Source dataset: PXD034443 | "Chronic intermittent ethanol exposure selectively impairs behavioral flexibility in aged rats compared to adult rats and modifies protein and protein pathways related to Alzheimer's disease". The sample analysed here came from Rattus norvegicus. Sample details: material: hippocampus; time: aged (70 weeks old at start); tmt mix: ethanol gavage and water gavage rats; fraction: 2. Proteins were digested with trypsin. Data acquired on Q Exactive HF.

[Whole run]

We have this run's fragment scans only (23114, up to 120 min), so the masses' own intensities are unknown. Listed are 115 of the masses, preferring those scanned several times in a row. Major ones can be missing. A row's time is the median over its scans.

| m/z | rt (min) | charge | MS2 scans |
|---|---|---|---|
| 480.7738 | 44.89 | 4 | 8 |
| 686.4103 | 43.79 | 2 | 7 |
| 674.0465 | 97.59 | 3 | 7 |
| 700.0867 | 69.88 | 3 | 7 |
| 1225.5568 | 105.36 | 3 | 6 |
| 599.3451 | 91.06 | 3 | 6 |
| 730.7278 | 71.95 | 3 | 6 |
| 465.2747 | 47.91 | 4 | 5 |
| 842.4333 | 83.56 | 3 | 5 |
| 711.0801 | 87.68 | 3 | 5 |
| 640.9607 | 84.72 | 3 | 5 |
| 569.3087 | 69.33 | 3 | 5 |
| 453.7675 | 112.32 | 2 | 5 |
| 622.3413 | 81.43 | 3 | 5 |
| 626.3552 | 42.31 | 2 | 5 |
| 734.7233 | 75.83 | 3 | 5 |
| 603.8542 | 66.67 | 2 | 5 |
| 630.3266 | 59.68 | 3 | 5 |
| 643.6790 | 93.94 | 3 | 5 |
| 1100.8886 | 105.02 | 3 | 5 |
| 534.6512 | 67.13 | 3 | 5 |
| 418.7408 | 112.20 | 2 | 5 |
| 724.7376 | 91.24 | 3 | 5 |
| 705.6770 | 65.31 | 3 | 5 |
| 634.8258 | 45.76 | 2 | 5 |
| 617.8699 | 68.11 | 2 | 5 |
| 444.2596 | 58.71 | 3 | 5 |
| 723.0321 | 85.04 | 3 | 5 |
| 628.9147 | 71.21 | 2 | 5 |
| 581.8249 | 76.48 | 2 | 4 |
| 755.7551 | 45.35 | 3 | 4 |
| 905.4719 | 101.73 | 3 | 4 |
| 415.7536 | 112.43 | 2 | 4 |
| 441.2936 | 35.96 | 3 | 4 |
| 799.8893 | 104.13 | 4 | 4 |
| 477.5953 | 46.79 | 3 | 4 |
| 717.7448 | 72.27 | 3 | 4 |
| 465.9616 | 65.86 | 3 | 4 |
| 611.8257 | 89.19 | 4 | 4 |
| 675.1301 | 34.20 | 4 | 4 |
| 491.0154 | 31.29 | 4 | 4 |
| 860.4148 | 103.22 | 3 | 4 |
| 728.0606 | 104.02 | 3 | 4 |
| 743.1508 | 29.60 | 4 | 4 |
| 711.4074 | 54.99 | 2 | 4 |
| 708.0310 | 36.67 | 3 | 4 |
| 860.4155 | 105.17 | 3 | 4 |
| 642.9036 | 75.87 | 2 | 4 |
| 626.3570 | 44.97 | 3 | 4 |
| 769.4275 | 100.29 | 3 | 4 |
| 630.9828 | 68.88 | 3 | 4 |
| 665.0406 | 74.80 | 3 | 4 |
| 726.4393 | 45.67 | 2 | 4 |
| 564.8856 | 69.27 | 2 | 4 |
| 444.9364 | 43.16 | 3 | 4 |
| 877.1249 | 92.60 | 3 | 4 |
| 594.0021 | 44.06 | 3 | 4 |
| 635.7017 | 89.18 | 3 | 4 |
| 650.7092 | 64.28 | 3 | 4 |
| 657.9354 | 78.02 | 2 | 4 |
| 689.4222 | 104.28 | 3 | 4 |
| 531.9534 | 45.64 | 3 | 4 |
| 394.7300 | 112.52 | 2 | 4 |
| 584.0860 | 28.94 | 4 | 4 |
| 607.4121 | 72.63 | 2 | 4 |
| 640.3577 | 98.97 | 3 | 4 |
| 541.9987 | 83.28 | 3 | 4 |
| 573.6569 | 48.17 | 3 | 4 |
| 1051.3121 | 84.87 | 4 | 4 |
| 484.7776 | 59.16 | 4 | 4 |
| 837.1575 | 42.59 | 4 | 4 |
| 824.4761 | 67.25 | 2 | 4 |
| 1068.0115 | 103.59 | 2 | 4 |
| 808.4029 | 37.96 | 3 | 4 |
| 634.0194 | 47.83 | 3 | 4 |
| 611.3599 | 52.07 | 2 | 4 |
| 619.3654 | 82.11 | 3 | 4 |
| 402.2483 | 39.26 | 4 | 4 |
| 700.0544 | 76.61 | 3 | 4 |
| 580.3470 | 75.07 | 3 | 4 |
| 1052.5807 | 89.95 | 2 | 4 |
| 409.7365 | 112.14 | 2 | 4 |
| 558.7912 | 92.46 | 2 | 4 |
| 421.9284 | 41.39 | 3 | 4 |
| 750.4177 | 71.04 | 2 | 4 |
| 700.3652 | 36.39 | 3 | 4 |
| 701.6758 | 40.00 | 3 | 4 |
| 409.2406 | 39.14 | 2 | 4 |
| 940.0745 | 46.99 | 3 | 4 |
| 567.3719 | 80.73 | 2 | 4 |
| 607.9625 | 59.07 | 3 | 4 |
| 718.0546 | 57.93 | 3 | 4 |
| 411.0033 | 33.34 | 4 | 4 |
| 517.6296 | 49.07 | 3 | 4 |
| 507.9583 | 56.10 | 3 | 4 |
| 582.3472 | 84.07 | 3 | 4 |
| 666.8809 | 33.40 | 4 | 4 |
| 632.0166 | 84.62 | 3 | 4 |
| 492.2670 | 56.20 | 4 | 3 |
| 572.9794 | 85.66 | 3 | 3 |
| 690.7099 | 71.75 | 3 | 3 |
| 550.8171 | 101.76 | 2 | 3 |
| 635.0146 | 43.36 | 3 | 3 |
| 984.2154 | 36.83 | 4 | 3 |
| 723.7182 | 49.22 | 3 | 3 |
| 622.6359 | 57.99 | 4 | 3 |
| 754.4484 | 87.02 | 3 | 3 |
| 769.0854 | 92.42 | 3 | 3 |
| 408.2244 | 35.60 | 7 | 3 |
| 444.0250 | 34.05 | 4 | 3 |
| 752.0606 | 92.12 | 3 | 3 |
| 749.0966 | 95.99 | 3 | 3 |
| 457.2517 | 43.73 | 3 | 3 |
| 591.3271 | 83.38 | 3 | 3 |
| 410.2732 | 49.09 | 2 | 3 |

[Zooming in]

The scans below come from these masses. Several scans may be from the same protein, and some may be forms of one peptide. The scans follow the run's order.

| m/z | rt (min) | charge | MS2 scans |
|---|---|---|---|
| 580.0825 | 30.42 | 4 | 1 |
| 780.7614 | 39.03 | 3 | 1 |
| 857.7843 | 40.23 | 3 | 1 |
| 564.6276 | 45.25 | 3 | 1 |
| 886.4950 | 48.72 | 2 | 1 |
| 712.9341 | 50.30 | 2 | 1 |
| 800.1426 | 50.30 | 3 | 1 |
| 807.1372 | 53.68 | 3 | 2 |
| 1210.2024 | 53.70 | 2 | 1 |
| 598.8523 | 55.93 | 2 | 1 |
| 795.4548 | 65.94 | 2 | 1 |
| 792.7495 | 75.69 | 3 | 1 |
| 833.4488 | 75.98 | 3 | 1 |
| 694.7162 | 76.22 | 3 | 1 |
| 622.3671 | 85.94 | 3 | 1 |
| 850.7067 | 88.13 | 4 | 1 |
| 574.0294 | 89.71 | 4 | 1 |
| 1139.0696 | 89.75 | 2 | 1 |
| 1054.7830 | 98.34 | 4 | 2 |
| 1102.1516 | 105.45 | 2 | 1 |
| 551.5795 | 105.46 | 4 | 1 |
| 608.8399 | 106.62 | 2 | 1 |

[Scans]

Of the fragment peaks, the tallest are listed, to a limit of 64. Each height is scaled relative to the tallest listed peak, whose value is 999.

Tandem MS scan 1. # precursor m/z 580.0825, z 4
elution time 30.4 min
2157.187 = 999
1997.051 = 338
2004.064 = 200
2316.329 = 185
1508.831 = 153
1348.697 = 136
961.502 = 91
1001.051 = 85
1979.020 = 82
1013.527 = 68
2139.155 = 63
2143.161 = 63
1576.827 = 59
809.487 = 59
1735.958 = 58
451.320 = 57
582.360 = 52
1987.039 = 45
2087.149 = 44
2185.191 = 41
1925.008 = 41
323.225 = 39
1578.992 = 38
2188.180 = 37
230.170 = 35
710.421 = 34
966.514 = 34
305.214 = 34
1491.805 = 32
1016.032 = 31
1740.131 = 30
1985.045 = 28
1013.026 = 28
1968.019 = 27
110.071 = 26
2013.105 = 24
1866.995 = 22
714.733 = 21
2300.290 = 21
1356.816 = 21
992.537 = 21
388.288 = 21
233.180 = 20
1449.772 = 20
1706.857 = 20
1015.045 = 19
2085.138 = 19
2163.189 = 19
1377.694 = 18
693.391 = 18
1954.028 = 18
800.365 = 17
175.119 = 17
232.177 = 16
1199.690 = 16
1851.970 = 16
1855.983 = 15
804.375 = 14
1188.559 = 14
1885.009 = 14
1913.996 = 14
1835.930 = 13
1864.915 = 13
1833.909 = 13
Peak assignments: 451.320 [y(1)], 582.360 [y(2)], 710.421 [y(3)], 809.487 [y(4)], 1356.816 [y(6)], 961.502 [b(5)], 1508.831 [b(7)], 1735.958 [b(9)], 1866.995 [b(10)], 693.391 [y(3)-NH3], 1491.805 [b(7)-NH3], 305.214 [whole tag]
Ranking:
#1 [+304.2071]-RQQEDK[+304.2071]DVQMK[+304.2071] (confidence 99%)
From: Disabled homolog 2-interacting protein (Dab2ip, Q6P730)

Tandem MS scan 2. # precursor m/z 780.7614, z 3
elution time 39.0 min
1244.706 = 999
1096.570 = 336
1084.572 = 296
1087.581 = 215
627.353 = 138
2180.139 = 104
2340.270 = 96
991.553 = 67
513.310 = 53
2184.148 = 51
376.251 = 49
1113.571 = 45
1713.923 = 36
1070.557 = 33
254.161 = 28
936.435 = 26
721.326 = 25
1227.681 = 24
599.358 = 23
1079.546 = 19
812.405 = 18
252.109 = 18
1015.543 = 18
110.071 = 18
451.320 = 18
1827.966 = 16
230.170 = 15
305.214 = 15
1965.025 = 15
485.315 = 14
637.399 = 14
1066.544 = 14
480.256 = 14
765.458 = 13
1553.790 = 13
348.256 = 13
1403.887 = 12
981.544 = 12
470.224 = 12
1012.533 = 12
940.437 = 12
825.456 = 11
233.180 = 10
Peak assignments: 451.320 [y(1)], 637.399 [y(2)], 765.458 [y(3)], 991.553 [y(5)], 1244.706 [y(7)], 1713.923 [y(12)], 1827.966 [y(13)], 1965.025 [y(14)], 376.251 [b(1)], 513.310 [b(2)], 627.353 [b(3)], 825.456 [b(5)], 981.544 [b(7)], 1096.570 [b(8)], 1227.681 [y(7)-NH3], 1079.546 [b(8)-NH3], 348.256 [a(1)], 485.315 [a(2)], 599.358 [a(3)], 2340.270 [precursor], 252.109 [int(HN)], 254.161 [int(PR)], 470.224 [int(PTGVD)], 480.256 [int(PRPE)], 110.071 [H immonium], 305.214 [whole tag]
Ranking:
#1 [+304.2071]-AHNPTGVDPRPEQWK[+304.2071] (confidence 99%)
From: Aspartate aminotransferase, mitochondrial (Got2, P00507)

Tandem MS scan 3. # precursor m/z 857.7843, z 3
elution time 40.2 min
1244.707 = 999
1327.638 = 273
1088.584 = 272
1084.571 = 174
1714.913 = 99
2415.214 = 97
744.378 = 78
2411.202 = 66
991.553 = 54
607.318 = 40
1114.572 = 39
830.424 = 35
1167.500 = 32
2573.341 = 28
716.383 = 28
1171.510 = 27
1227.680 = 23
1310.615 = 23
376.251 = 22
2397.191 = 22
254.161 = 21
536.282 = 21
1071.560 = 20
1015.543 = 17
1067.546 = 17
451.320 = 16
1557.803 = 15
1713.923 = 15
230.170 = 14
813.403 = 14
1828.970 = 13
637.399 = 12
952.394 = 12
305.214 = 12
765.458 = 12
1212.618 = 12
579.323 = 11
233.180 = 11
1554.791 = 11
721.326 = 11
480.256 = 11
Against scan 2, the neutral mass is about 231.07 Da heavier. The peaks in common include scan 2's b(1), y(1), y(2), y(3), y(5), y(7) and y(12). Moved by the same mass: scan 2's b(2) to 744.378 (b(4) here), b(7) to 1212.618 (b(9) here), b(8) to 1327.638 (b(10) here).
Peak assignments: 451.320 [y(1)], 637.399 [y(2)], 765.458 [y(3)], 991.553 [y(5)], 1244.707 [y(7)], 1713.923 [y(12)], 376.251 [b(1)], 536.282 [b(2)], 607.318 [b(3)], 744.378 [b(4)], 1212.618 [b(9)], 1327.638 [b(10)], 1227.680 [y(7)-NH3], 1310.615 [b(10)-NH3], 830.424 [b(13)-H2O^2], 579.323 [a(3)], 716.383 [a(4)], 254.161 [int(PR)], 480.256 [int(PRPE)], 305.214 [whole tag]
Ranking:
#1 [+304.2071]-AC[+57.0215]AHNPTGVDPRPEQWK[+304.2071] (confidence 99%)
From: Aspartate aminotransferase, mitochondrial (Got2, P00507)

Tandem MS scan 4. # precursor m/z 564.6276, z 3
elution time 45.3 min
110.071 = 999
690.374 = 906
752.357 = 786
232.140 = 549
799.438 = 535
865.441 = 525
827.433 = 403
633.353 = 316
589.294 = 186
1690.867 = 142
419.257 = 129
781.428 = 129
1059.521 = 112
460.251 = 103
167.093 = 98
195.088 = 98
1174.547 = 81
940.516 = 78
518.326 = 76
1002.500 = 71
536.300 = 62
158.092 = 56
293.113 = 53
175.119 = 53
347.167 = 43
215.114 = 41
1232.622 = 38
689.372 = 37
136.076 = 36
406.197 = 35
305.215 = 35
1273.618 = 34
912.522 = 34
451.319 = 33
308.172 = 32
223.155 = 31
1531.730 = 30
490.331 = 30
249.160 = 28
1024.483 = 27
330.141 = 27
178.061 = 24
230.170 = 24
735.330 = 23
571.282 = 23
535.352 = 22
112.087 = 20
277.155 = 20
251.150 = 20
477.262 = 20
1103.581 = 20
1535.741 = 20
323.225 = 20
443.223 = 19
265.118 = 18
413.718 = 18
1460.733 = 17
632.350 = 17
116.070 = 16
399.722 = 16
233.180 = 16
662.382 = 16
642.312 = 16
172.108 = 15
Peak assignments: 175.119 [y(1)], 232.140 [y(2)], 347.167 [y(3)], 460.251 [y(4)], 589.294 [y(5)], 752.357 [y(6)], 865.441 [y(7)], 1002.500 [y(8)], 1059.521 [y(9)], 1174.547 [y(10)], 1273.618 [y(11)], 419.257 [b(1)], 518.326 [b(2)], 633.353 [b(3)], 690.374 [b(4)], 827.433 [b(5)], 940.516 [b(6)], 1103.581 [b(7)], 1232.622 [b(8)], 1460.733 [b(10)], 158.092 [y(1)-NH3], 215.114 [y(2)-NH3], 330.141 [y(3)-NH3], 443.223 [y(4)-NH3], 571.282 [y(5)-H2O], 735.330 [y(6)-NH3], 490.331 [a(2)], 662.382 [a(4)], 799.438 [a(5)], 912.522 [a(6)], 167.093 [int(GH-CO)], 195.088 [int(GH)], 223.155 [int(HL-CO)], 249.160 [int(LY-CO)], 251.150 [int(HL)], 265.118 [int(YE-CO)], 277.155 [int(LY)], 293.113 [int(YE)], 308.172 [int(GHL)], 406.197 [int(LYE)], 110.071 [H immonium], 112.087 [R-NH3 immonium], 136.076 [Y immonium], 305.215 [whole tag]
Ranking:
#1 [+304.2071]-NVDGHLYELDGR (confidence 99%)
From: Ubiquitin carboxyl-terminal hydrolase isozyme L1 (Uchl1, Q00981)

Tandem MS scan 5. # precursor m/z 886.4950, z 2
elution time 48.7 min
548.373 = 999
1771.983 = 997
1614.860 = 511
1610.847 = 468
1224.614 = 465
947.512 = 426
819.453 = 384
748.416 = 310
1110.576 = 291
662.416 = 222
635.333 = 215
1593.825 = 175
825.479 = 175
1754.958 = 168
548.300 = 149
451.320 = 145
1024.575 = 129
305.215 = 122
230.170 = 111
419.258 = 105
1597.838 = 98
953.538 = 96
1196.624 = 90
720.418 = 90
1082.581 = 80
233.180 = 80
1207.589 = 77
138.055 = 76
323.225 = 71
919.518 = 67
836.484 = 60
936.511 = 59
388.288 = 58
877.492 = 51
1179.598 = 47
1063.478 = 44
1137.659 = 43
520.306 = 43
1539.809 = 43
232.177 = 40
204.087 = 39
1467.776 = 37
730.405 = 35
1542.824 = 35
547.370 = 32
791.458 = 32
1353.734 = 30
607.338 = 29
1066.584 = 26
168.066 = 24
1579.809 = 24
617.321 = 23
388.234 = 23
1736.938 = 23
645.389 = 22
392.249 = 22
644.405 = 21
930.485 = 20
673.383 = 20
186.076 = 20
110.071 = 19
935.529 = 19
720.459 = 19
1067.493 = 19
Peak assignments: 451.320 [y(1)], 548.373 [y(2)], 662.416 [y(3)], 825.479 [y(4)], 953.538 [y(5)], 1024.575 [y(6)], 1137.659 [y(7)], 1353.734 [y(9)], 419.258 [b(1)], 548.300 [b(2)], 635.333 [b(3)], 748.416 [b(4)], 819.453 [b(5)], 947.512 [b(6)], 1110.576 [b(7)], 1224.614 [b(8)], 644.405 [y(3)-H2O], 645.389 [y(3)-NH3], 936.511 [y(5)-NH3], 617.321 [b(3)-H2O], 730.405 [b(4)-H2O], 930.485 [b(6)-NH3], 1207.589 [b(8)-NH3], 520.306 [a(2)], 607.338 [a(3)], 720.418 [a(4)], 791.458 [a(5)], 919.518 [a(6)], 1082.581 [a(7)], 1196.624 [a(8)], 877.492 [precursor-H2O^2], 1771.983 [precursor], 305.215 [whole tag]
Ranking:
#1 [+304.2071]-NESLAQYNPK[+304.2071] (confidence 99%)
From: Phosphatidylinositol 3-kinase regulatory subunit alpha (Pik3r1, Q63787)

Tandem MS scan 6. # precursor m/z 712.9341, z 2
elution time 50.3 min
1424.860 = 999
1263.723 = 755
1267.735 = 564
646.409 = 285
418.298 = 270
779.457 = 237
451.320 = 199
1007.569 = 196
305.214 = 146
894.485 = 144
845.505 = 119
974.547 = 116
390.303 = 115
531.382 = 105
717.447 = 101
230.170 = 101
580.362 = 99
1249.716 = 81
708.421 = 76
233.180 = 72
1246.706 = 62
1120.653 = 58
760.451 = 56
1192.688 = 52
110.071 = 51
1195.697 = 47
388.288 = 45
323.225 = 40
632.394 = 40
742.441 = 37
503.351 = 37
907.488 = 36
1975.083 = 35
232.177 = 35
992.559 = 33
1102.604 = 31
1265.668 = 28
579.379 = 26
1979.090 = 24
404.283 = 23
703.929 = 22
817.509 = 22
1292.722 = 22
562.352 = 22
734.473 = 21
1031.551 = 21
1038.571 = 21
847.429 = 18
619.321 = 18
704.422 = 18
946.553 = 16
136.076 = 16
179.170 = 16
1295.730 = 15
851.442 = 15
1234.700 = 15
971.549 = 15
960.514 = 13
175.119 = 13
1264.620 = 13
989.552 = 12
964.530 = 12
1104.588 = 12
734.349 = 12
Peak assignments: 451.320 [y(1)], 580.362 [y(2)], 708.421 [y(3)], 779.457 [y(4)], 894.485 [y(5)], 1007.569 [y(6)], 418.298 [b(1)], 531.382 [b(2)], 646.409 [b(3)], 717.447 [b(4)], 845.505 [b(5)], 974.547 [b(6)], 562.352 [y(2)-H2O], 989.552 [y(6)-H2O], 390.303 [a(1)], 817.509 [a(5)], 946.553 [a(6)], 703.929 [precursor-H2O^2], 704.422 [precursor-NH3^2], 1424.860 [precursor], 305.214 [whole tag]
Ranking:
#1 [+304.2071]-IIDAQEK[+304.2071] (confidence 99%)
From: Disabled homolog 2-interacting protein (Dab2ip, Q6P730)
Probably mixed in: [+304.2071]-VVEQM[+15.9949]C[+57.0215]VTQYQK[+304.2071] [z=3] - 503.351 [b(2)], 579.379 [y(2)], 632.394 [b(3)], 742.441 [y(3)], 760.451 [b(4)], 907.488 [b(5)], 971.549 [y(5)]

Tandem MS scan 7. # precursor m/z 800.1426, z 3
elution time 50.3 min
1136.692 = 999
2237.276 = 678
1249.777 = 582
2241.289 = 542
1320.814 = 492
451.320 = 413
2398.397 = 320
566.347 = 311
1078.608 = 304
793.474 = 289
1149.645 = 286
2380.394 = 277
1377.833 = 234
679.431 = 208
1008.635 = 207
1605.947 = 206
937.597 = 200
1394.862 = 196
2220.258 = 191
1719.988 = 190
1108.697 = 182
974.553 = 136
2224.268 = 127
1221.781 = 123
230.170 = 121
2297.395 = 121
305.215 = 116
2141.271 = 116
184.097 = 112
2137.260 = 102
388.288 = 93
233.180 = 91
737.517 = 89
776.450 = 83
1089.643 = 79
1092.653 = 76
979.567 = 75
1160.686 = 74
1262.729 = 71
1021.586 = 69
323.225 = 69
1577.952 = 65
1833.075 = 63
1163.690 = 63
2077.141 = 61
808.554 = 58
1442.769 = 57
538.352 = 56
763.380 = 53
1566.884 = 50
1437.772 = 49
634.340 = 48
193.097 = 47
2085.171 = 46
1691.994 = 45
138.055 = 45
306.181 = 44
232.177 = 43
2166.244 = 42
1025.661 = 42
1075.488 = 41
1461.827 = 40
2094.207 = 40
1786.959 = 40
Peak assignments: 451.320 [y(1)], 566.347 [y(2)], 679.431 [y(3)], 793.474 [y(4)], 1021.586 [y(5)], 1078.608 [y(6)], 1149.645 [y(7)], 1262.729 [y(8)], 1461.827 [y(10)], 737.517 [b(1)], 808.554 [b(2)], 937.597 [b(3)], 1008.635 [b(4)], 1136.692 [b(5)], 1249.777 [b(6)], 1320.814 [b(7)], 1377.833 [b(8)], 1605.947 [b(9)], 1719.988 [b(10)], 1833.075 [b(11)], 974.553 [b(12)^2], 776.450 [y(4)-NH3], 1108.697 [a(5)], 1221.781 [a(6)], 1577.952 [a(9)], 1691.994 [a(10)], 305.215 [whole tag]
Ranking:
#1 [+304.2071]-K[+304.2071]AEAQIAGK[+100.0160]NLDK[+304.2071] (confidence 90%)
From: Aspartate aminotransferase, mitochondrial (Got2, P00507)

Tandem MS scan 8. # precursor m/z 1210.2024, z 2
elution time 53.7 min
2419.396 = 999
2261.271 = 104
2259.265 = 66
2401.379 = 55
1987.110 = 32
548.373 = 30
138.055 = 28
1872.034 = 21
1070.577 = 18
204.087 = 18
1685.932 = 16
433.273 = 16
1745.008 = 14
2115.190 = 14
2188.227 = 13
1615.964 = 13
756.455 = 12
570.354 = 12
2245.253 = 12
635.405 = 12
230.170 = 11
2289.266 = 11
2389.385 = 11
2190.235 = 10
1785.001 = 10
Peak assignments: 548.373 [y(2)], 635.405 [y(3)], 1070.577 [y(7)], 1615.964 [y(9)], 1745.008 [y(10)], 433.273 [b(1)], 1685.932 [b(9)], 1785.001 [b(10)], 1872.034 [b(11)], 2419.396 [precursor]
Ranking:
#1 [+304.2071]-QIEELK[+304.2071]GQEVSPK[+304.2071] and a sodium ion in place of a proton (+21.982 Da), position not fixed by the fragments (confidence 40%)
From: Ubiquitin carboxyl-terminal hydrolase isozyme L1 (Uchl1, Q00981), if the peptide is right

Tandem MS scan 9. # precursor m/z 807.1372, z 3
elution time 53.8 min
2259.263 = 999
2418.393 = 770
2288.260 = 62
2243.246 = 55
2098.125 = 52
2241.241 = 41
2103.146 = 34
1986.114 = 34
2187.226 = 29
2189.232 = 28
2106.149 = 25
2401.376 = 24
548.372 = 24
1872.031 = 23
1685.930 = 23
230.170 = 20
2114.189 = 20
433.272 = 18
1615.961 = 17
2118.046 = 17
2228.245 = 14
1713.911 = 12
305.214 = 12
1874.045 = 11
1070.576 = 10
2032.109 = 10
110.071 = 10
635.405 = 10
Peak assignments: 548.372 [y(2)], 635.405 [y(3)], 1070.576 [y(7)], 1615.961 [y(9)], 1874.045 [y(11)], 433.272 [b(1)], 1685.930 [b(9)], 1872.031 [b(11)], 305.214 [whole tag]
Ranking:
#1 [+304.2071]-QIEELK[+304.2071]GQEVSPK[+304.2071] with a sodium ion in place of a proton (+21.982 Da) (unlocalised) (confidence 40%)
From: Ubiquitin carboxyl-terminal hydrolase isozyme L1 (Uchl1, Q00981), if the peptide is right

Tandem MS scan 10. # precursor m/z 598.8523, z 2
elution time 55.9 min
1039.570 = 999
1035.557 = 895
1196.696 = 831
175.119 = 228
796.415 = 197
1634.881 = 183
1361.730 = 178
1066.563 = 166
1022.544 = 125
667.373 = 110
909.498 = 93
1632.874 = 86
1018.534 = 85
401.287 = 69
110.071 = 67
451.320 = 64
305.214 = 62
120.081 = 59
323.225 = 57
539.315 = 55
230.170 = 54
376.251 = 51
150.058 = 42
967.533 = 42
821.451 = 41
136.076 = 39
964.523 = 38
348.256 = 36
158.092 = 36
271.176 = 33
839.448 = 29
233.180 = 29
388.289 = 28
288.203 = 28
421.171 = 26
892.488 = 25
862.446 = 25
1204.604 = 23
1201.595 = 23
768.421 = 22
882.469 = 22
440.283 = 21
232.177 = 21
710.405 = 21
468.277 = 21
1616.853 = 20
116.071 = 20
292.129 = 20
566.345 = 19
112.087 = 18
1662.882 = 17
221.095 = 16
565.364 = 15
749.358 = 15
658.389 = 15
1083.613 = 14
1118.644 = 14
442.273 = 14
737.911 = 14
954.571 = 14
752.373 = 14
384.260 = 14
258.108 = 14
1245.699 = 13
Peak assignments: 175.119 [y(1)], 288.203 [y(2)], 401.287 [y(3)], 658.389 [y(5)], 821.451 [y(6)], 376.251 [b(1)], 539.315 [b(2)], 667.373 [b(3)], 796.415 [b(4)], 909.498 [b(5)], 158.092 [y(1)-NH3], 271.176 [y(2)-NH3], 384.260 [y(3)-NH3], 348.256 [a(1)], 768.421 [a(4)], 1196.696 [precursor], 112.087 [R-NH3 immonium], 136.076 [Y immonium], 305.214 [whole tag]
Ranking:
#1 [+304.2071]-AYQELLR (confidence 99%)
From: Protein PALS1 (Pals1, B4F7E7)

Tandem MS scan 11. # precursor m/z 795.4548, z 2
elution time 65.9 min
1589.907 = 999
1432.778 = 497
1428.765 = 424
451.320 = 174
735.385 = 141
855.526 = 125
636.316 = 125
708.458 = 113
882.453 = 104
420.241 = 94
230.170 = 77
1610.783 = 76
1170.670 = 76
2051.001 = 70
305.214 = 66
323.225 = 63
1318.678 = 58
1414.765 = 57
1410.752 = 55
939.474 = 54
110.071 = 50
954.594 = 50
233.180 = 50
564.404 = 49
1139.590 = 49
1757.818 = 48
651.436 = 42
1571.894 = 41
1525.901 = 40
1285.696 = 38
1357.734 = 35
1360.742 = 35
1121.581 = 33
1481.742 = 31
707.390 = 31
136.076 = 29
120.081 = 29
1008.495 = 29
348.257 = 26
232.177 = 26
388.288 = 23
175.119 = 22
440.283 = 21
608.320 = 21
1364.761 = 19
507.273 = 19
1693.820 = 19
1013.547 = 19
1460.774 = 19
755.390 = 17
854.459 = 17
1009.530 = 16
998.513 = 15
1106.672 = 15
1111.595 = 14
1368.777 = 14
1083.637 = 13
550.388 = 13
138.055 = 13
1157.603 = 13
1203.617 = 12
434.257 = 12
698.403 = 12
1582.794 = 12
Peak assignments: 451.320 [y(1)], 564.404 [y(2)], 651.436 [y(3)], 708.458 [y(4)], 855.526 [y(5)], 954.594 [y(6)], 1083.637 [y(7)], 1170.670 [y(8)], 420.241 [b(1)], 507.273 [b(2)], 636.316 [b(3)], 735.385 [b(4)], 882.453 [b(5)], 939.474 [b(6)], 1139.590 [b(8)], 1008.495 [b(7)-H2O], 1121.581 [b(8)-H2O], 608.320 [a(3)], 707.390 [a(4)], 854.459 [a(5)], 1111.595 [a(8)], 1589.907 [precursor], 120.081 [F immonium], 305.214 [whole tag]
Ranking:
#1 [+304.2071]-DSEVFGSLK[+304.2071] (confidence 99%)
From: Uncharacterized protein RGD1310509_predicted (Ccp110, A6I8I5)

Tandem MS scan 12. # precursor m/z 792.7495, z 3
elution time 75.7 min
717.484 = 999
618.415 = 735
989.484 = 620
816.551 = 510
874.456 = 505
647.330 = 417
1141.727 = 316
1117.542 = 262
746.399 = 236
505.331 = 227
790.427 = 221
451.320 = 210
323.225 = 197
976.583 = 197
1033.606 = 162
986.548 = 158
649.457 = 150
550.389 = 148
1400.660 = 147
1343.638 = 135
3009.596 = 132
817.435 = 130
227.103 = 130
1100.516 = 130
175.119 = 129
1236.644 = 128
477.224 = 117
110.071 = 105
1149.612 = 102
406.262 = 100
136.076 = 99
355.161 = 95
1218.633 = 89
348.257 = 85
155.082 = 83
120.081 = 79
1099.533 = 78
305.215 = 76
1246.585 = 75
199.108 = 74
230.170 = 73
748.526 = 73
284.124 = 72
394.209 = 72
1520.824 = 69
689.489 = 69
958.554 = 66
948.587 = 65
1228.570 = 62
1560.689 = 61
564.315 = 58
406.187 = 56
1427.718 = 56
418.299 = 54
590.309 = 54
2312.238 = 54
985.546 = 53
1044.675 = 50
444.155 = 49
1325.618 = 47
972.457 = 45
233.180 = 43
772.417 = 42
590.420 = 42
Peak assignments: 175.119 [y(1)], 406.187 [y(3)], 477.224 [y(4)], 590.309 [y(5)], 647.330 [y(6)], 746.399 [y(7)], 817.435 [y(8)], 874.456 [y(9)], 989.484 [y(10)], 1117.542 [y(11)], 1246.585 [y(12)], 1343.638 [y(13)], 1400.660 [y(14)], 1560.689 [y(15)], 406.262 [b(1)], 505.331 [b(2)], 618.415 [b(3)], 717.484 [b(4)], 816.551 [b(5)], 976.583 [b(6)], 1033.606 [b(7)], 972.457 [y(10)-NH3], 1100.516 [y(11)-NH3], 1228.570 [y(12)-H2O], 1325.618 [y(13)-H2O], 590.420 [a(3)], 689.489 [a(4)], 948.587 [a(6)], 155.082 [int(GP)], 199.108 [int(PE-CO)], 227.103 [int(PE)], 284.124 [int(GPE)], 355.161 [int(PEQ)], 444.155 [int(C[+57.0215]GPE)], 305.215 [whole tag]
Ranking:
#1 [+304.2071]-TVLVVC[+57.0215]GPEQN[+0.9840]GAVGLAC[+57.0215]AR (confidence 99%)
From: NADH dehydrogenase [ubiquinone] 1 alpha subcomplex subunit 13 (Yjefn3, A0ABK0LD16)

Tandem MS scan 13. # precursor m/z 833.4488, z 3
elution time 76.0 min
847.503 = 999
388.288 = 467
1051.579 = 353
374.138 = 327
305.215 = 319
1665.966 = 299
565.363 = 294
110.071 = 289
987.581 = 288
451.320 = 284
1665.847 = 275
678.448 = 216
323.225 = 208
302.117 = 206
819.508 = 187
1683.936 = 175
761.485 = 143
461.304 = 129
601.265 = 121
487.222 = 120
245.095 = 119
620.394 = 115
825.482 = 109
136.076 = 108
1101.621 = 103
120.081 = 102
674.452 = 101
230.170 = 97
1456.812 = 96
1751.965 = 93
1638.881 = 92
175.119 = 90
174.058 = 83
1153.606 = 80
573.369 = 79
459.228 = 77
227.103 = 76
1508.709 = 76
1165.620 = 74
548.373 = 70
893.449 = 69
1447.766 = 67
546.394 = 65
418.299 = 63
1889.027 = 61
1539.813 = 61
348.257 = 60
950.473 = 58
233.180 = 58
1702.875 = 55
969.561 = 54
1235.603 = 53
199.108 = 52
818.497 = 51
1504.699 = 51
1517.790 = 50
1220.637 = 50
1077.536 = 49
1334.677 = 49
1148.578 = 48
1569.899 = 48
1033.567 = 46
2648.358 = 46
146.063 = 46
Peak assignments: 451.320 [y(1)], 565.363 [y(2)], 678.448 [y(3)], 825.482 [y(4)], 1051.579 [y(6)], 1165.620 [y(7)], 174.058 [b(1)], 302.117 [b(2)], 847.503 [b(4)], 1220.637 [b(7)], 1447.766 [b(9)], 761.485 [y(4)-CH4SO], 987.581 [y(6)-CH4SO], 1033.567 [y(6)-H2O], 1101.621 [y(7)-CH4SO], 146.063 [a(1)], 819.508 [a(4)], 374.138 [int(PM[+15.9949]E)], 487.222 [int(PM[+15.9949]EI)], 601.265 [int(PM[+15.9949]EIN)], 674.452 [int(QLK[+304.2071])], 305.215 [whole tag]
Ranking:
#1 [+42.0106]-MQLK[+304.2071]PM[+15.9949]EINPEM[+15.9949]LNK[+304.2071] (confidence 99%)
From: Ubiquitin carboxyl-terminal hydrolase isozyme L1 (Uchl1, Q00981)

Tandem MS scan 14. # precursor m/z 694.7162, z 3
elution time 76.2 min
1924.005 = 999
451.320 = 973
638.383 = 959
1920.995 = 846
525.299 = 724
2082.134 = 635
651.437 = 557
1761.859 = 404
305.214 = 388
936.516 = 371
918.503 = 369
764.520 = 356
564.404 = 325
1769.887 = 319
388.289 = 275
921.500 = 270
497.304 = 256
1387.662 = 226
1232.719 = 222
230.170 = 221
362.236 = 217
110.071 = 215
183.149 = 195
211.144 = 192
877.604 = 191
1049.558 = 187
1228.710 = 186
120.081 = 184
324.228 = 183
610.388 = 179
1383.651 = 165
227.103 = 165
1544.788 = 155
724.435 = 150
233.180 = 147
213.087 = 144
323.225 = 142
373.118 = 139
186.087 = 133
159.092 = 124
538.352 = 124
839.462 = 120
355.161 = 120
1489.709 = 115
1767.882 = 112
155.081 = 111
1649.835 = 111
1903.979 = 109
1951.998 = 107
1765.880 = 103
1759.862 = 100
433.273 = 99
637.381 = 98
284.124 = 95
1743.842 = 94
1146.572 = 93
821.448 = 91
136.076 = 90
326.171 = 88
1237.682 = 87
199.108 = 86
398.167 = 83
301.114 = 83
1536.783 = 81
Peak assignments: none made
Ranking: unidentified

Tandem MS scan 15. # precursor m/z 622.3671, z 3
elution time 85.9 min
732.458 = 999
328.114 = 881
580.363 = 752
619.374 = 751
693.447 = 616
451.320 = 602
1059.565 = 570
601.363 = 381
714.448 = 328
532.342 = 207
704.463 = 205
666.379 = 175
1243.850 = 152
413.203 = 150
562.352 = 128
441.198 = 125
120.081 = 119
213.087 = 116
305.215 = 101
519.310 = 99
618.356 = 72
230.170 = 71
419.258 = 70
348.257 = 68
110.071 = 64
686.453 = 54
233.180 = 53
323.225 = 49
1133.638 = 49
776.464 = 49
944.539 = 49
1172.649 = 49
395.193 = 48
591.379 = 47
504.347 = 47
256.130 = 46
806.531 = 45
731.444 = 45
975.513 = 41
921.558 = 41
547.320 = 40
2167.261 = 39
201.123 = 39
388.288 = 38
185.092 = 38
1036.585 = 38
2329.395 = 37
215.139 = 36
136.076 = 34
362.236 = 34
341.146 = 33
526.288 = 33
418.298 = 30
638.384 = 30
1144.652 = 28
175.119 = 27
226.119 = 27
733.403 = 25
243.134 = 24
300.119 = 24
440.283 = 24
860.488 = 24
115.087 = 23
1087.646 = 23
Peak assignments: 451.320 [y(1)], 580.363 [y(2)], 693.447 [y(3)], 806.531 [y(4)], 921.558 [y(5)], 1036.585 [y(6)], 1133.638 [y(7)], 362.236 [b(1)], 419.258 [b(2)], 532.342 [b(3)], 619.374 [b(4)], 732.458 [b(5)], 944.539 [b(7)], 1059.565 [b(8)], 1172.649 [b(9)], 562.352 [y(2)-H2O], 601.363 [b(4)-H2O], 714.448 [b(5)-H2O], 504.347 [a(3)], 591.379 [a(4)], 704.463 [a(5)], 1144.652 [a(9)], 185.092 [int(PD-CO)], 201.123 [int(LS)], 213.087 [int(PD)], 215.139 [int(LE-CO)], 243.134 [int(LE)], 328.114 [int(PDD)], 413.203 [int(SLPD)], 441.198 [int(LPDD)], 305.215 [whole tag]
Ranking:
#1 [+304.2071]-GGLSLPDDILEK[+304.2071] (confidence 99%)
From: A-kinase anchor protein 6 (Akap6, Q9WVC7)

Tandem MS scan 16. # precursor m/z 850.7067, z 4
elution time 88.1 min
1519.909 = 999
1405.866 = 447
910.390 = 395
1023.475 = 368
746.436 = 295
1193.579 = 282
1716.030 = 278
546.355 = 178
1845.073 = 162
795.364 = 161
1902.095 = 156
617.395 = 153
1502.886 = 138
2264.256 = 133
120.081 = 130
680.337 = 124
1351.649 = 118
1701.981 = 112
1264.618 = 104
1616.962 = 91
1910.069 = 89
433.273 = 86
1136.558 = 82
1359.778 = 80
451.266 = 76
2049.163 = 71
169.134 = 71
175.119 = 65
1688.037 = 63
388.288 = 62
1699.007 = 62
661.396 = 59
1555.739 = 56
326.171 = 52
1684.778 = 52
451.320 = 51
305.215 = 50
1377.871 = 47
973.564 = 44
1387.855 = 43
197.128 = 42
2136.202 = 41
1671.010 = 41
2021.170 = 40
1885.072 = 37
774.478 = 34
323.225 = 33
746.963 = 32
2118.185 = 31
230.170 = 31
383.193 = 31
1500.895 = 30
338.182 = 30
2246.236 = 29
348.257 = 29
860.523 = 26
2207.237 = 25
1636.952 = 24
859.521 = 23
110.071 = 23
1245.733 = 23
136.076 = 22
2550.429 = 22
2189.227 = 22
Peak assignments: 175.119 [y(1)], 338.182 [y(2)], 451.266 [y(3)], 680.337 [y(5)], 795.364 [y(6)], 910.390 [y(7)], 1023.475 [y(8)], 1136.558 [y(9)], 1193.579 [y(10)], 1264.618 [y(11)], 1351.649 [y(12)], 1555.739 [y(14)], 1684.778 [y(15)], 433.273 [b(1)], 546.355 [b(2)], 617.395 [b(3)], 746.436 [b(4)], 859.521 [b(5)], 973.564 [b(6)], 1405.866 [b(7)], 1519.909 [b(8)], 1616.962 [b(9)], 1716.030 [b(10)], 1845.073 [b(11)], 1902.095 [b(12)], 2049.163 [b(13)], 2136.202 [b(14)], 2207.237 [b(15)], 2264.256 [b(16)], 1387.855 [b(7)-H2O], 1502.886 [b(8)-NH3], 1699.007 [b(10)-NH3], 1885.072 [b(12)-NH3], 2118.185 [b(14)-H2O], 2189.227 [b(15)-H2O], 2246.236 [b(16)-H2O], 1377.871 [a(7)], 1688.037 [a(10)], 2021.170 [a(13)], 169.134 [int(PV-CO)], 197.128 [int(PV)], 326.171 [int(PVE)], 383.193 [int(PVEG)], 661.396 [int(NK[+304.2071]N)], 774.478 [int(LNK[+304.2071]N)], 120.081 [F immonium], 136.076 [Y immonium], 305.215 [whole tag]
Ranking:
#1 [+304.2071]-QLAELNK[+304.2071]NPVEGFSAGLIDDNDLYR (confidence 99%)
From: Ubiquitin-conjugating enzyme E2 G1 (Ube2g1, P62255)

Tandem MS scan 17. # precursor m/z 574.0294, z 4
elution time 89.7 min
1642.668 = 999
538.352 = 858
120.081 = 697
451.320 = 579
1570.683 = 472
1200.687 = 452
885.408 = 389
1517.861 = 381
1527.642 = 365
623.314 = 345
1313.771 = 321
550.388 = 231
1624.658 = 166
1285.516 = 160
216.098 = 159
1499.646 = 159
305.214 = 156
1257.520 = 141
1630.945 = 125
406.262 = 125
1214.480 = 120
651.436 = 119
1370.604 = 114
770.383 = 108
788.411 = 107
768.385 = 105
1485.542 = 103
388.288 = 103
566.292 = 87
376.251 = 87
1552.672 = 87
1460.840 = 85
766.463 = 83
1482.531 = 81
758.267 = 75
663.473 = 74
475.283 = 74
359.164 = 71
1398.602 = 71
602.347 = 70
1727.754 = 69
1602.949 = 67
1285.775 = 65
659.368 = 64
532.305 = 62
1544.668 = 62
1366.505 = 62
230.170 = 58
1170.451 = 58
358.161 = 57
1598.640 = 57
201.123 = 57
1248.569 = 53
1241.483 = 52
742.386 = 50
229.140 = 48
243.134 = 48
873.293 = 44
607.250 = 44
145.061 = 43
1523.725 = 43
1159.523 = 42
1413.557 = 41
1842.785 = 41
Peak assignments: 451.320 [y(1)], 538.352 [y(2)], 651.436 [y(3)], 766.463 [y(4)], 1523.725 [y(11)], 406.262 [b(1)], 566.292 [b(2)], 623.314 [b(3)], 770.383 [b(4)], 1214.480 [b(8)], 1285.516 [b(9)], 1398.602 [b(10)], 1527.642 [b(11)], 1642.668 [b(12)], 1842.785 [b(14)], 1624.658 [b(12)-H2O], 742.386 [a(4)], 1257.520 [a(9)], 1370.604 [a(10)], 1499.646 [a(11)], 145.061 [int(SG)], 201.123 [int(IS)], 216.098 [int(SGA)], 243.134 [int(LE)], 358.161 [int(LED)], 120.081 [F immonium], 305.214 [whole tag]
Ranking:
#1 [+304.2071]-TC[+57.0215]GFDFSGALEDISK[+304.2071] with a calcium ion in place of two protons (+37.947 Da) (unlocalised) (confidence 90%)
From: Aspartate aminotransferase, mitochondrial (Got2, P00507)

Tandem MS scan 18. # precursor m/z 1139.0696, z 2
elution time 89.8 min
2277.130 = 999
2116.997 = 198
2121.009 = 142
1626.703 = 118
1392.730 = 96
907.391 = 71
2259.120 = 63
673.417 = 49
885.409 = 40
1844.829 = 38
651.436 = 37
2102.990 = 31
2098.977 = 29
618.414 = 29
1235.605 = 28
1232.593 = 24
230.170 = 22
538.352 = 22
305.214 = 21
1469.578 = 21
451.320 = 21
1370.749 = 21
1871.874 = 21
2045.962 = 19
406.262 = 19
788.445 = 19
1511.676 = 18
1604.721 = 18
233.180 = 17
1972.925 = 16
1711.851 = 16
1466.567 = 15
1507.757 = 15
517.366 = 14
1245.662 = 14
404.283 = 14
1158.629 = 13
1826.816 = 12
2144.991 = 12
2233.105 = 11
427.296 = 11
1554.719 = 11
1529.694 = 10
Against scan 17, this peptide measures about 15.96 Da lighter. The peaks in common include that scan's b(1), y(1), y(2) and y(3). Moved by the same mass: scan 17's b(11) to 1511.676, b(12) to 1626.703, b(14) to 1826.816, y(11) to 1507.757.
Peak assignments: 451.320 [y(1)], 538.352 [y(2)], 651.436 [y(3)], 1158.629 [y(8)], 1245.662 [y(9)], 1392.730 [y(10)], 1507.757 [y(11)], 1711.851 [y(13)], 1871.874 [y(14)], 406.262 [b(1)], 885.409 [b(5)], 1511.676 [b(11)], 1626.703 [b(12)], 1826.816 [b(14)], 2277.130 [precursor], 305.214 [whole tag]
Ranking:
#1 [+304.2071]-TC[+57.0215]GFDFSGALEDISK[+304.2071], carrying a sodium ion in place of a proton (+21.982 Da) at an undetermined site (confidence 90%)
From: Aspartate aminotransferase, mitochondrial (Got2, P00507)

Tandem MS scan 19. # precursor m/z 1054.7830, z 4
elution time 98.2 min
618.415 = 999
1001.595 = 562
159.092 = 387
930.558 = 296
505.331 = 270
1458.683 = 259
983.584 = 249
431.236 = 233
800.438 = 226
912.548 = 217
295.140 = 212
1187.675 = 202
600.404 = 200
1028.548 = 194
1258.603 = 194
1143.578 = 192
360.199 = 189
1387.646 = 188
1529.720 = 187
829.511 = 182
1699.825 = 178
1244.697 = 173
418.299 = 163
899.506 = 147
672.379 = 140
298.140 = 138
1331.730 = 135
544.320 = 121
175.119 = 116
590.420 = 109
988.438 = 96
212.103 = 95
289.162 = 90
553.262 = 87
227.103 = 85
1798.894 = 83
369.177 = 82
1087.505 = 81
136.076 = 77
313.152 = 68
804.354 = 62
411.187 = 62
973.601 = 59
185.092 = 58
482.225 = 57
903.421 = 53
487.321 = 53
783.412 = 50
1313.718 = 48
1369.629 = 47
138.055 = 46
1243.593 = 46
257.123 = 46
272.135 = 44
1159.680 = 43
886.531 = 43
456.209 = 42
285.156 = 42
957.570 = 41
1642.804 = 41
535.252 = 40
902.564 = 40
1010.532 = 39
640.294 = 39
Peak assignments: 175.119 [y(1)], 289.162 [y(2)], 360.199 [y(3)], 431.236 [y(4)], 544.320 [y(5)], 672.379 [y(6)], 800.438 [y(7)], 899.506 [y(8)], 1028.548 [y(9)], 1143.578 [y(10)], 1258.603 [y(11)], 1387.646 [y(12)], 1458.683 [y(13)], 1529.720 [y(14)], 1642.804 [y(15)], 1699.825 [y(16)], 1798.894 [y(17)], 418.299 [b(1)], 505.331 [b(2)], 618.415 [b(3)], 829.511 [b(5)], 930.558 [b(6)], 1001.595 [b(7)], 1187.675 [b(8)], 1244.697 [b(9)], 1331.730 [b(10)], 272.135 [y(2)-NH3], 783.412 [y(7)-NH3], 1010.532 [y(9)-H2O], 1369.629 [y(12)-H2O], 487.321 [b(2)-H2O], 600.404 [b(3)-H2O], 912.548 [b(6)-H2O], 983.584 [b(7)-H2O], 1313.718 [b(10)-H2O], 590.420 [a(3)], 902.564 [a(6)], 973.601 [a(7)], 1159.680 [a(8)], 185.092 [int(SP)], 212.103 [int(PN)], 227.103 [int(PE)], 257.123 [int(QQ)], 285.156 [int(GGAV)], 295.140 [int(PNT-H2O)], 298.140 [int(PEA)], 313.152 [int(PNT)], 369.177 [int(SPSP)], 411.187 [int(PSPE)], 456.209 [int(PEAAS)], 482.225 [int(PSPEA)], 553.262 [int(PSPEAA)], 136.076 [Y immonium], 159.092 [W immonium]
Ranking:
#1 [+304.2071]-LSLPNTAWGSPSPEAASYGGAVVGLAAEDDEVQQLAANR (confidence 99%)
From: MTSS I-BAR domain containing 2 (Mtss2, D4A3S6)

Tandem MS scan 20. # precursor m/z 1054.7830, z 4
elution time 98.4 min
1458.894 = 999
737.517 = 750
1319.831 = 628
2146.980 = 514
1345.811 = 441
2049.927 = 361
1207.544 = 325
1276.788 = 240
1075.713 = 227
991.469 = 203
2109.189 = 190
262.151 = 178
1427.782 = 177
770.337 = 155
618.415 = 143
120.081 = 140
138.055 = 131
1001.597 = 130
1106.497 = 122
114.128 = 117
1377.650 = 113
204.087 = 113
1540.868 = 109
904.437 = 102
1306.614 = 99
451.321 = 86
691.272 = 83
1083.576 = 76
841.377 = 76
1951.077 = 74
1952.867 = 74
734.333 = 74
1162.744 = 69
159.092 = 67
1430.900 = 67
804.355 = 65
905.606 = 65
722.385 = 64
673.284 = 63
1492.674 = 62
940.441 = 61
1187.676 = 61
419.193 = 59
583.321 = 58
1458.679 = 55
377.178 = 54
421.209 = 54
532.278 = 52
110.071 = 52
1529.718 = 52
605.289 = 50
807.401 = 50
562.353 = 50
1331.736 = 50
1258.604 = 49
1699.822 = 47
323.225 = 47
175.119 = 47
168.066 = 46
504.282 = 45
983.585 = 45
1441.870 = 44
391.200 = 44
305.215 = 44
Same precursor as scan 19 and at about the same time. The peaks in common include scan 19's b(7), b(8), b(10), y(1), y(11), y(13), y(14) and y(16).
Peak assignments: 175.119 [y(1)], 1258.604 [y(11)], 1458.679 [y(13)], 1529.718 [y(14)], 1699.822 [y(16)], 618.415 [b(3)], 1001.597 [b(7)], 1187.676 [b(8)], 1331.736 [b(10)], 983.585 [b(7)-H2O], 159.092 [W immonium], 305.215 [whole tag]
Ranking:
#1 [+304.2071]-LSLPNTAWGSPSPEAASYGGAVVGLAAEDDEVQQLAANR (confidence 60%)
From: MTSS I-BAR domain containing 2 (Mtss2, D4A3S6), if the peptide is right

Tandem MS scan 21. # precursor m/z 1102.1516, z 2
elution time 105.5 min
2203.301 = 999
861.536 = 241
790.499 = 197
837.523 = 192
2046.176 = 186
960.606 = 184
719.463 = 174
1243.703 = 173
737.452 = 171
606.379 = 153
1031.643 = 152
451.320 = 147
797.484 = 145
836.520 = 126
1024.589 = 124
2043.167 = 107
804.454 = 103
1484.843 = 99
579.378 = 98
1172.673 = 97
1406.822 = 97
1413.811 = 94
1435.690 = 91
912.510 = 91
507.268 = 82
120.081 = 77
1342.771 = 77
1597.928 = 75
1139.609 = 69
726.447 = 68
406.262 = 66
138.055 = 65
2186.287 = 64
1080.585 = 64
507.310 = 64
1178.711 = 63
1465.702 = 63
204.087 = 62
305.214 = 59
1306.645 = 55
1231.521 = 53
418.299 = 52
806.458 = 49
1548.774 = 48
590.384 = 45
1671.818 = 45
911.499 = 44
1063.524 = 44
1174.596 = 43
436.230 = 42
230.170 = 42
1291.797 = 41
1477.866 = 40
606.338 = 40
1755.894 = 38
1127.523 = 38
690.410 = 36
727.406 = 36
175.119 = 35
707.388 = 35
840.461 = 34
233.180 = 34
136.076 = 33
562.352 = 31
Peak assignments: 451.320 [y(1)], 579.378 [y(2)], 726.447 [y(3)], 797.484 [y(4)], 912.510 [y(5)], 1172.673 [y(7)], 1243.703 [y(8)], 1342.771 [y(9)], 1413.811 [y(10)], 1484.843 [y(11)], 1597.928 [y(12)], 406.262 [b(1)], 507.310 [b(2)], 606.379 [b(3)], 719.463 [b(4)], 790.499 [b(5)], 861.536 [b(6)], 960.606 [b(7)], 1031.643 [b(8)], 1178.711 [b(9)], 1291.797 [b(10)], 1406.822 [b(11)], 1477.866 [b(12)], 562.352 [y(2)-NH3], 2203.301 [precursor], 120.081 [F immonium], 305.214 [whole tag]
Ranking:
#1 [+304.2071]-TTVLAAVAFLDAFQK[+304.2071] (confidence 99%)
From: MTSS I-BAR domain containing 2 (Mtss2, D4A3S6)
Probably mixed in: [+304.2071]-ITAFVPNDGC[+57.0215]LNFIEENDEVLVAGFGR [z=3] - 175.119 [y(1)], 436.230 [y(4)], 507.268 [y(5)], 590.384 [b(3)], 606.338 [y(6)], 737.452 [b(4)], 836.520 [b(5)]

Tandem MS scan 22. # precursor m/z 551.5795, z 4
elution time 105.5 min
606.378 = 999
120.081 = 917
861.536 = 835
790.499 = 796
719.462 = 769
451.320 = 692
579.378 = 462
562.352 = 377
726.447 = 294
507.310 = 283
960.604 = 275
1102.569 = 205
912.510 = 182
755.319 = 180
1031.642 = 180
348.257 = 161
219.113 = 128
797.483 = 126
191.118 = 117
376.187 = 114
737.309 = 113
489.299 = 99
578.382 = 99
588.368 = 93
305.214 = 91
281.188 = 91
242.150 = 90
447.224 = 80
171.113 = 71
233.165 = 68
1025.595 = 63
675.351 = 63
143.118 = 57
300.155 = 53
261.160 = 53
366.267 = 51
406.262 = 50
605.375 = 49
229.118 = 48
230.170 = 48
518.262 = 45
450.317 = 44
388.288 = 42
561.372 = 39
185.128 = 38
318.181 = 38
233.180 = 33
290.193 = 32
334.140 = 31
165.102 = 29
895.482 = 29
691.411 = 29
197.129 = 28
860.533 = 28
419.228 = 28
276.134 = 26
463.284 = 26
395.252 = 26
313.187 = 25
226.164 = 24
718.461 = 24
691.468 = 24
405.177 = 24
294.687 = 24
Same neutral mass as scan 21, in a different charge state and at about the same time. The peaks in common include that scan's b(6), b(7), b(8), y(1), y(2), y(3), y(4) and y(5).
Peak assignments: 451.320 [y(1)], 226.164 [y(1)^2], 579.378 [y(2)], 290.193 [y(2)^2], 726.447 [y(3)], 797.483 [y(4)], 912.510 [y(5)], 1025.595 [y(6)], 406.262 [b(1)], 507.310 [b(2)], 606.378 [b(3)], 719.462 [b(4)], 790.499 [b(5)], 861.536 [b(6)], 960.604 [b(7)], 1031.642 [b(8)], 561.372 [y(2)-H2O], 562.352 [y(2)-NH3], 895.482 [y(5)-NH3], 489.299 [b(2)-H2O], 588.368 [b(3)-H2O], 578.382 [a(3)], 691.468 [a(4)], 143.118 [int(AV-CO)], 171.113 [int(AV)], 185.128 [int(LA)], 191.118 [int(AF-CO)], 219.113 [int(AF)], 229.118 [int(LD)], 233.165 [int(FL-CO)], 242.150 [int(AAV)], 261.160 [int(FL)], 276.134 [int(FQ)], 300.155 [int(LDA)], 313.187 [int(AAVA)], 318.181 [int(VAF)], 334.140 [int(DAF)], 376.187 [int(FLD)], 447.224 [int(AFLD)], 120.081 [F immonium], 305.214 [whole tag]
Ranking:
#1 [+304.2071]-TTVLAAVAFLDAFQK[+304.2071] (confidence 99%)
From: MTSS I-BAR domain containing 2 (Mtss2, D4A3S6)

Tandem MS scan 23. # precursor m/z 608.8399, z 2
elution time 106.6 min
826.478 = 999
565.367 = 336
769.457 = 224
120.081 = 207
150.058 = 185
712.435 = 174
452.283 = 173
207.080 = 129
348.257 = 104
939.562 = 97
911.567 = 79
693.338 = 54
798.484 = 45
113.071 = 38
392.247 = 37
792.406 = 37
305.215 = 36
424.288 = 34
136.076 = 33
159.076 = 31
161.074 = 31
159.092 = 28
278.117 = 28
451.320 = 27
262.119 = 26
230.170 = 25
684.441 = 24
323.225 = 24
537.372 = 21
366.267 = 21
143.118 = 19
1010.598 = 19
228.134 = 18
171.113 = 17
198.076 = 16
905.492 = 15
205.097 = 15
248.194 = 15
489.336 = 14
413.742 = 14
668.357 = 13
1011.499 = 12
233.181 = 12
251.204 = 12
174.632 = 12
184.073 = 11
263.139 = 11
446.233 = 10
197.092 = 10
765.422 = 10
Peak assignments: 150.058 [y(1)], 207.080 [y(2)], 278.117 [y(3)], 452.283 [b(1)], 565.367 [b(2)], 712.435 [b(3)], 769.457 [b(4)], 826.478 [b(5)], 939.562 [b(6)], 1010.598 [b(7)], 424.288 [a(1)], 537.372 [a(2)], 684.441 [a(3)], 798.484 [a(5)], 911.567 [a(6)], 143.118 [int(GL-CO)], 171.113 [int(GL)], 205.097 [int(FG)], 228.134 [int(GGL)], 262.119 [int(FGG)], 120.081 [F immonium], 305.215 [whole tag]
Ranking:
#1 [+304.2071]-FLFGGLAGM (confidence 99%)
From: Mitochondrial 2-oxoglutarate/malate carrier protein (Slc25a11, P97700)

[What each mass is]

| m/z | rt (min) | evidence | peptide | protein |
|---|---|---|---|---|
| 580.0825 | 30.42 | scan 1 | [+304.2071]-RQQEDK[+304.2071]DVQMK[+304.2071] | Dab2ip |
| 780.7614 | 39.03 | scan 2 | [+304.2071]-AHNPTGVDPRPEQWK[+304.2071] | Got2 |
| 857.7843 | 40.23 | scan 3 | [+304.2071]-AC[+57.0215]AHNPTGVDPRPEQWK[+304.2071] | Got2 |
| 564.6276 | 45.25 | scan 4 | [+304.2071]-NVDGHLYELDGR | Uchl1 |
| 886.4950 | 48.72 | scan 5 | [+304.2071]-NESLAQYNPK[+304.2071] | Pik3r1 |
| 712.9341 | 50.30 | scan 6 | [+304.2071]-IIDAQEK[+304.2071] | Dab2ip |
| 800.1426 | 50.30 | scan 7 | [+304.2071]-K[+304.2071]AEAQIAGK[+100.0160]NLDK[+304.2071] | Got2 |
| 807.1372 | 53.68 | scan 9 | [+304.2071]-QIEELK[+304.2071]GQEVSPK[+304.2071] with a sodium ion in place of a proton (+21.982 Da) (unlocalised) (only a guess) | Uchl1, if the peptide is right |
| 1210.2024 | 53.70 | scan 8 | [+304.2071]-QIEELK[+304.2071]GQEVSPK[+304.2071], carrying a sodium ion in place of a proton (+21.982 Da) at an undetermined site (only a guess) | Uchl1, if the peptide is right |
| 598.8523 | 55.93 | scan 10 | [+304.2071]-AYQELLR | Pals1 |
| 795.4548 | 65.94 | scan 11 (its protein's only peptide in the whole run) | [+304.2071]-DSEVFGSLK[+304.2071] | Ccp110 (rests on one peptide) |
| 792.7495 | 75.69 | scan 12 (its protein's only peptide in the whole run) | [+304.2071]-TVLVVC[+57.0215]GPEQN[+0.9840]GAVGLAC[+57.0215]AR | Yjefn3 (rests on one peptide) |
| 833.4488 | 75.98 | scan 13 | [+42.0106]-MQLK[+304.2071]PM[+15.9949]EINPEM[+15.9949]LNK[+304.2071] | Uchl1 |
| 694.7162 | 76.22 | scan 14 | not assigned | - |
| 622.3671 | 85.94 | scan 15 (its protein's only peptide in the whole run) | [+304.2071]-GGLSLPDDILEK[+304.2071] | Akap6 (rests on one peptide) |
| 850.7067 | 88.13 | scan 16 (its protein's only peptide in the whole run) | [+304.2071]-QLAELNK[+304.2071]NPVEGFSAGLIDDNDLYR | Ube2g1 (rests on one peptide) |
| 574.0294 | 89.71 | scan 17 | [+304.2071]-TC[+57.0215]GFDFSGALEDISK[+304.2071], carrying a calcium ion in place of two protons (+37.947 Da) at an undetermined site | Got2 |
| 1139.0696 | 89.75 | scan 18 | [+304.2071]-TC[+57.0215]GFDFSGALEDISK[+304.2071] with a sodium ion in place of a proton (+21.982 Da) (unlocalised) | Got2 |
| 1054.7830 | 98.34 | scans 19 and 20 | [+304.2071]-LSLPNTAWGSPSPEAASYGGAVVGLAAEDDEVQQLAANR | Mtss2 |
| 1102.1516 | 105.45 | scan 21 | [+304.2071]-TTVLAAVAFLDAFQK[+304.2071] | Mtss2 |
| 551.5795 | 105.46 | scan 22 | [+304.2071]-TTVLAAVAFLDAFQK[+304.2071] | Mtss2 |
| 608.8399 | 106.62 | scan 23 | [+304.2071]-FLFGGLAGM | Slc25a11 |

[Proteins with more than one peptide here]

- Scans 1 and 6: 2 peptides of Disabled homolog 2-interacting protein (Dab2ip, Q6P730). These scans cover residues 897-907 and 937-943 of its 996 residues.
- Scans 2, 3, 7, 17 and 18: 4 peptides of Aspartate aminotransferase, mitochondrial (Got2, P00507). These scans cover residues 82-94, 186-200 and 211-227 of its 430 residues.
- Scans 4 and 13: 2 peptides of Ubiquitin carboxyl-terminal hydrolase isozyme L1 (Uchl1, Q00981). These scans cover residues 1-15 and 167-178 of its 223 residues. Scans 8 and 9 may belong here too.
- Scans 19, 21 and 22: 2 peptides of MTSS I-BAR domain containing 2 (Mtss2, D4A3S6). These scans cover residues 45-59 and 636-674 of its 750 residues. Scan 20 may belong here too.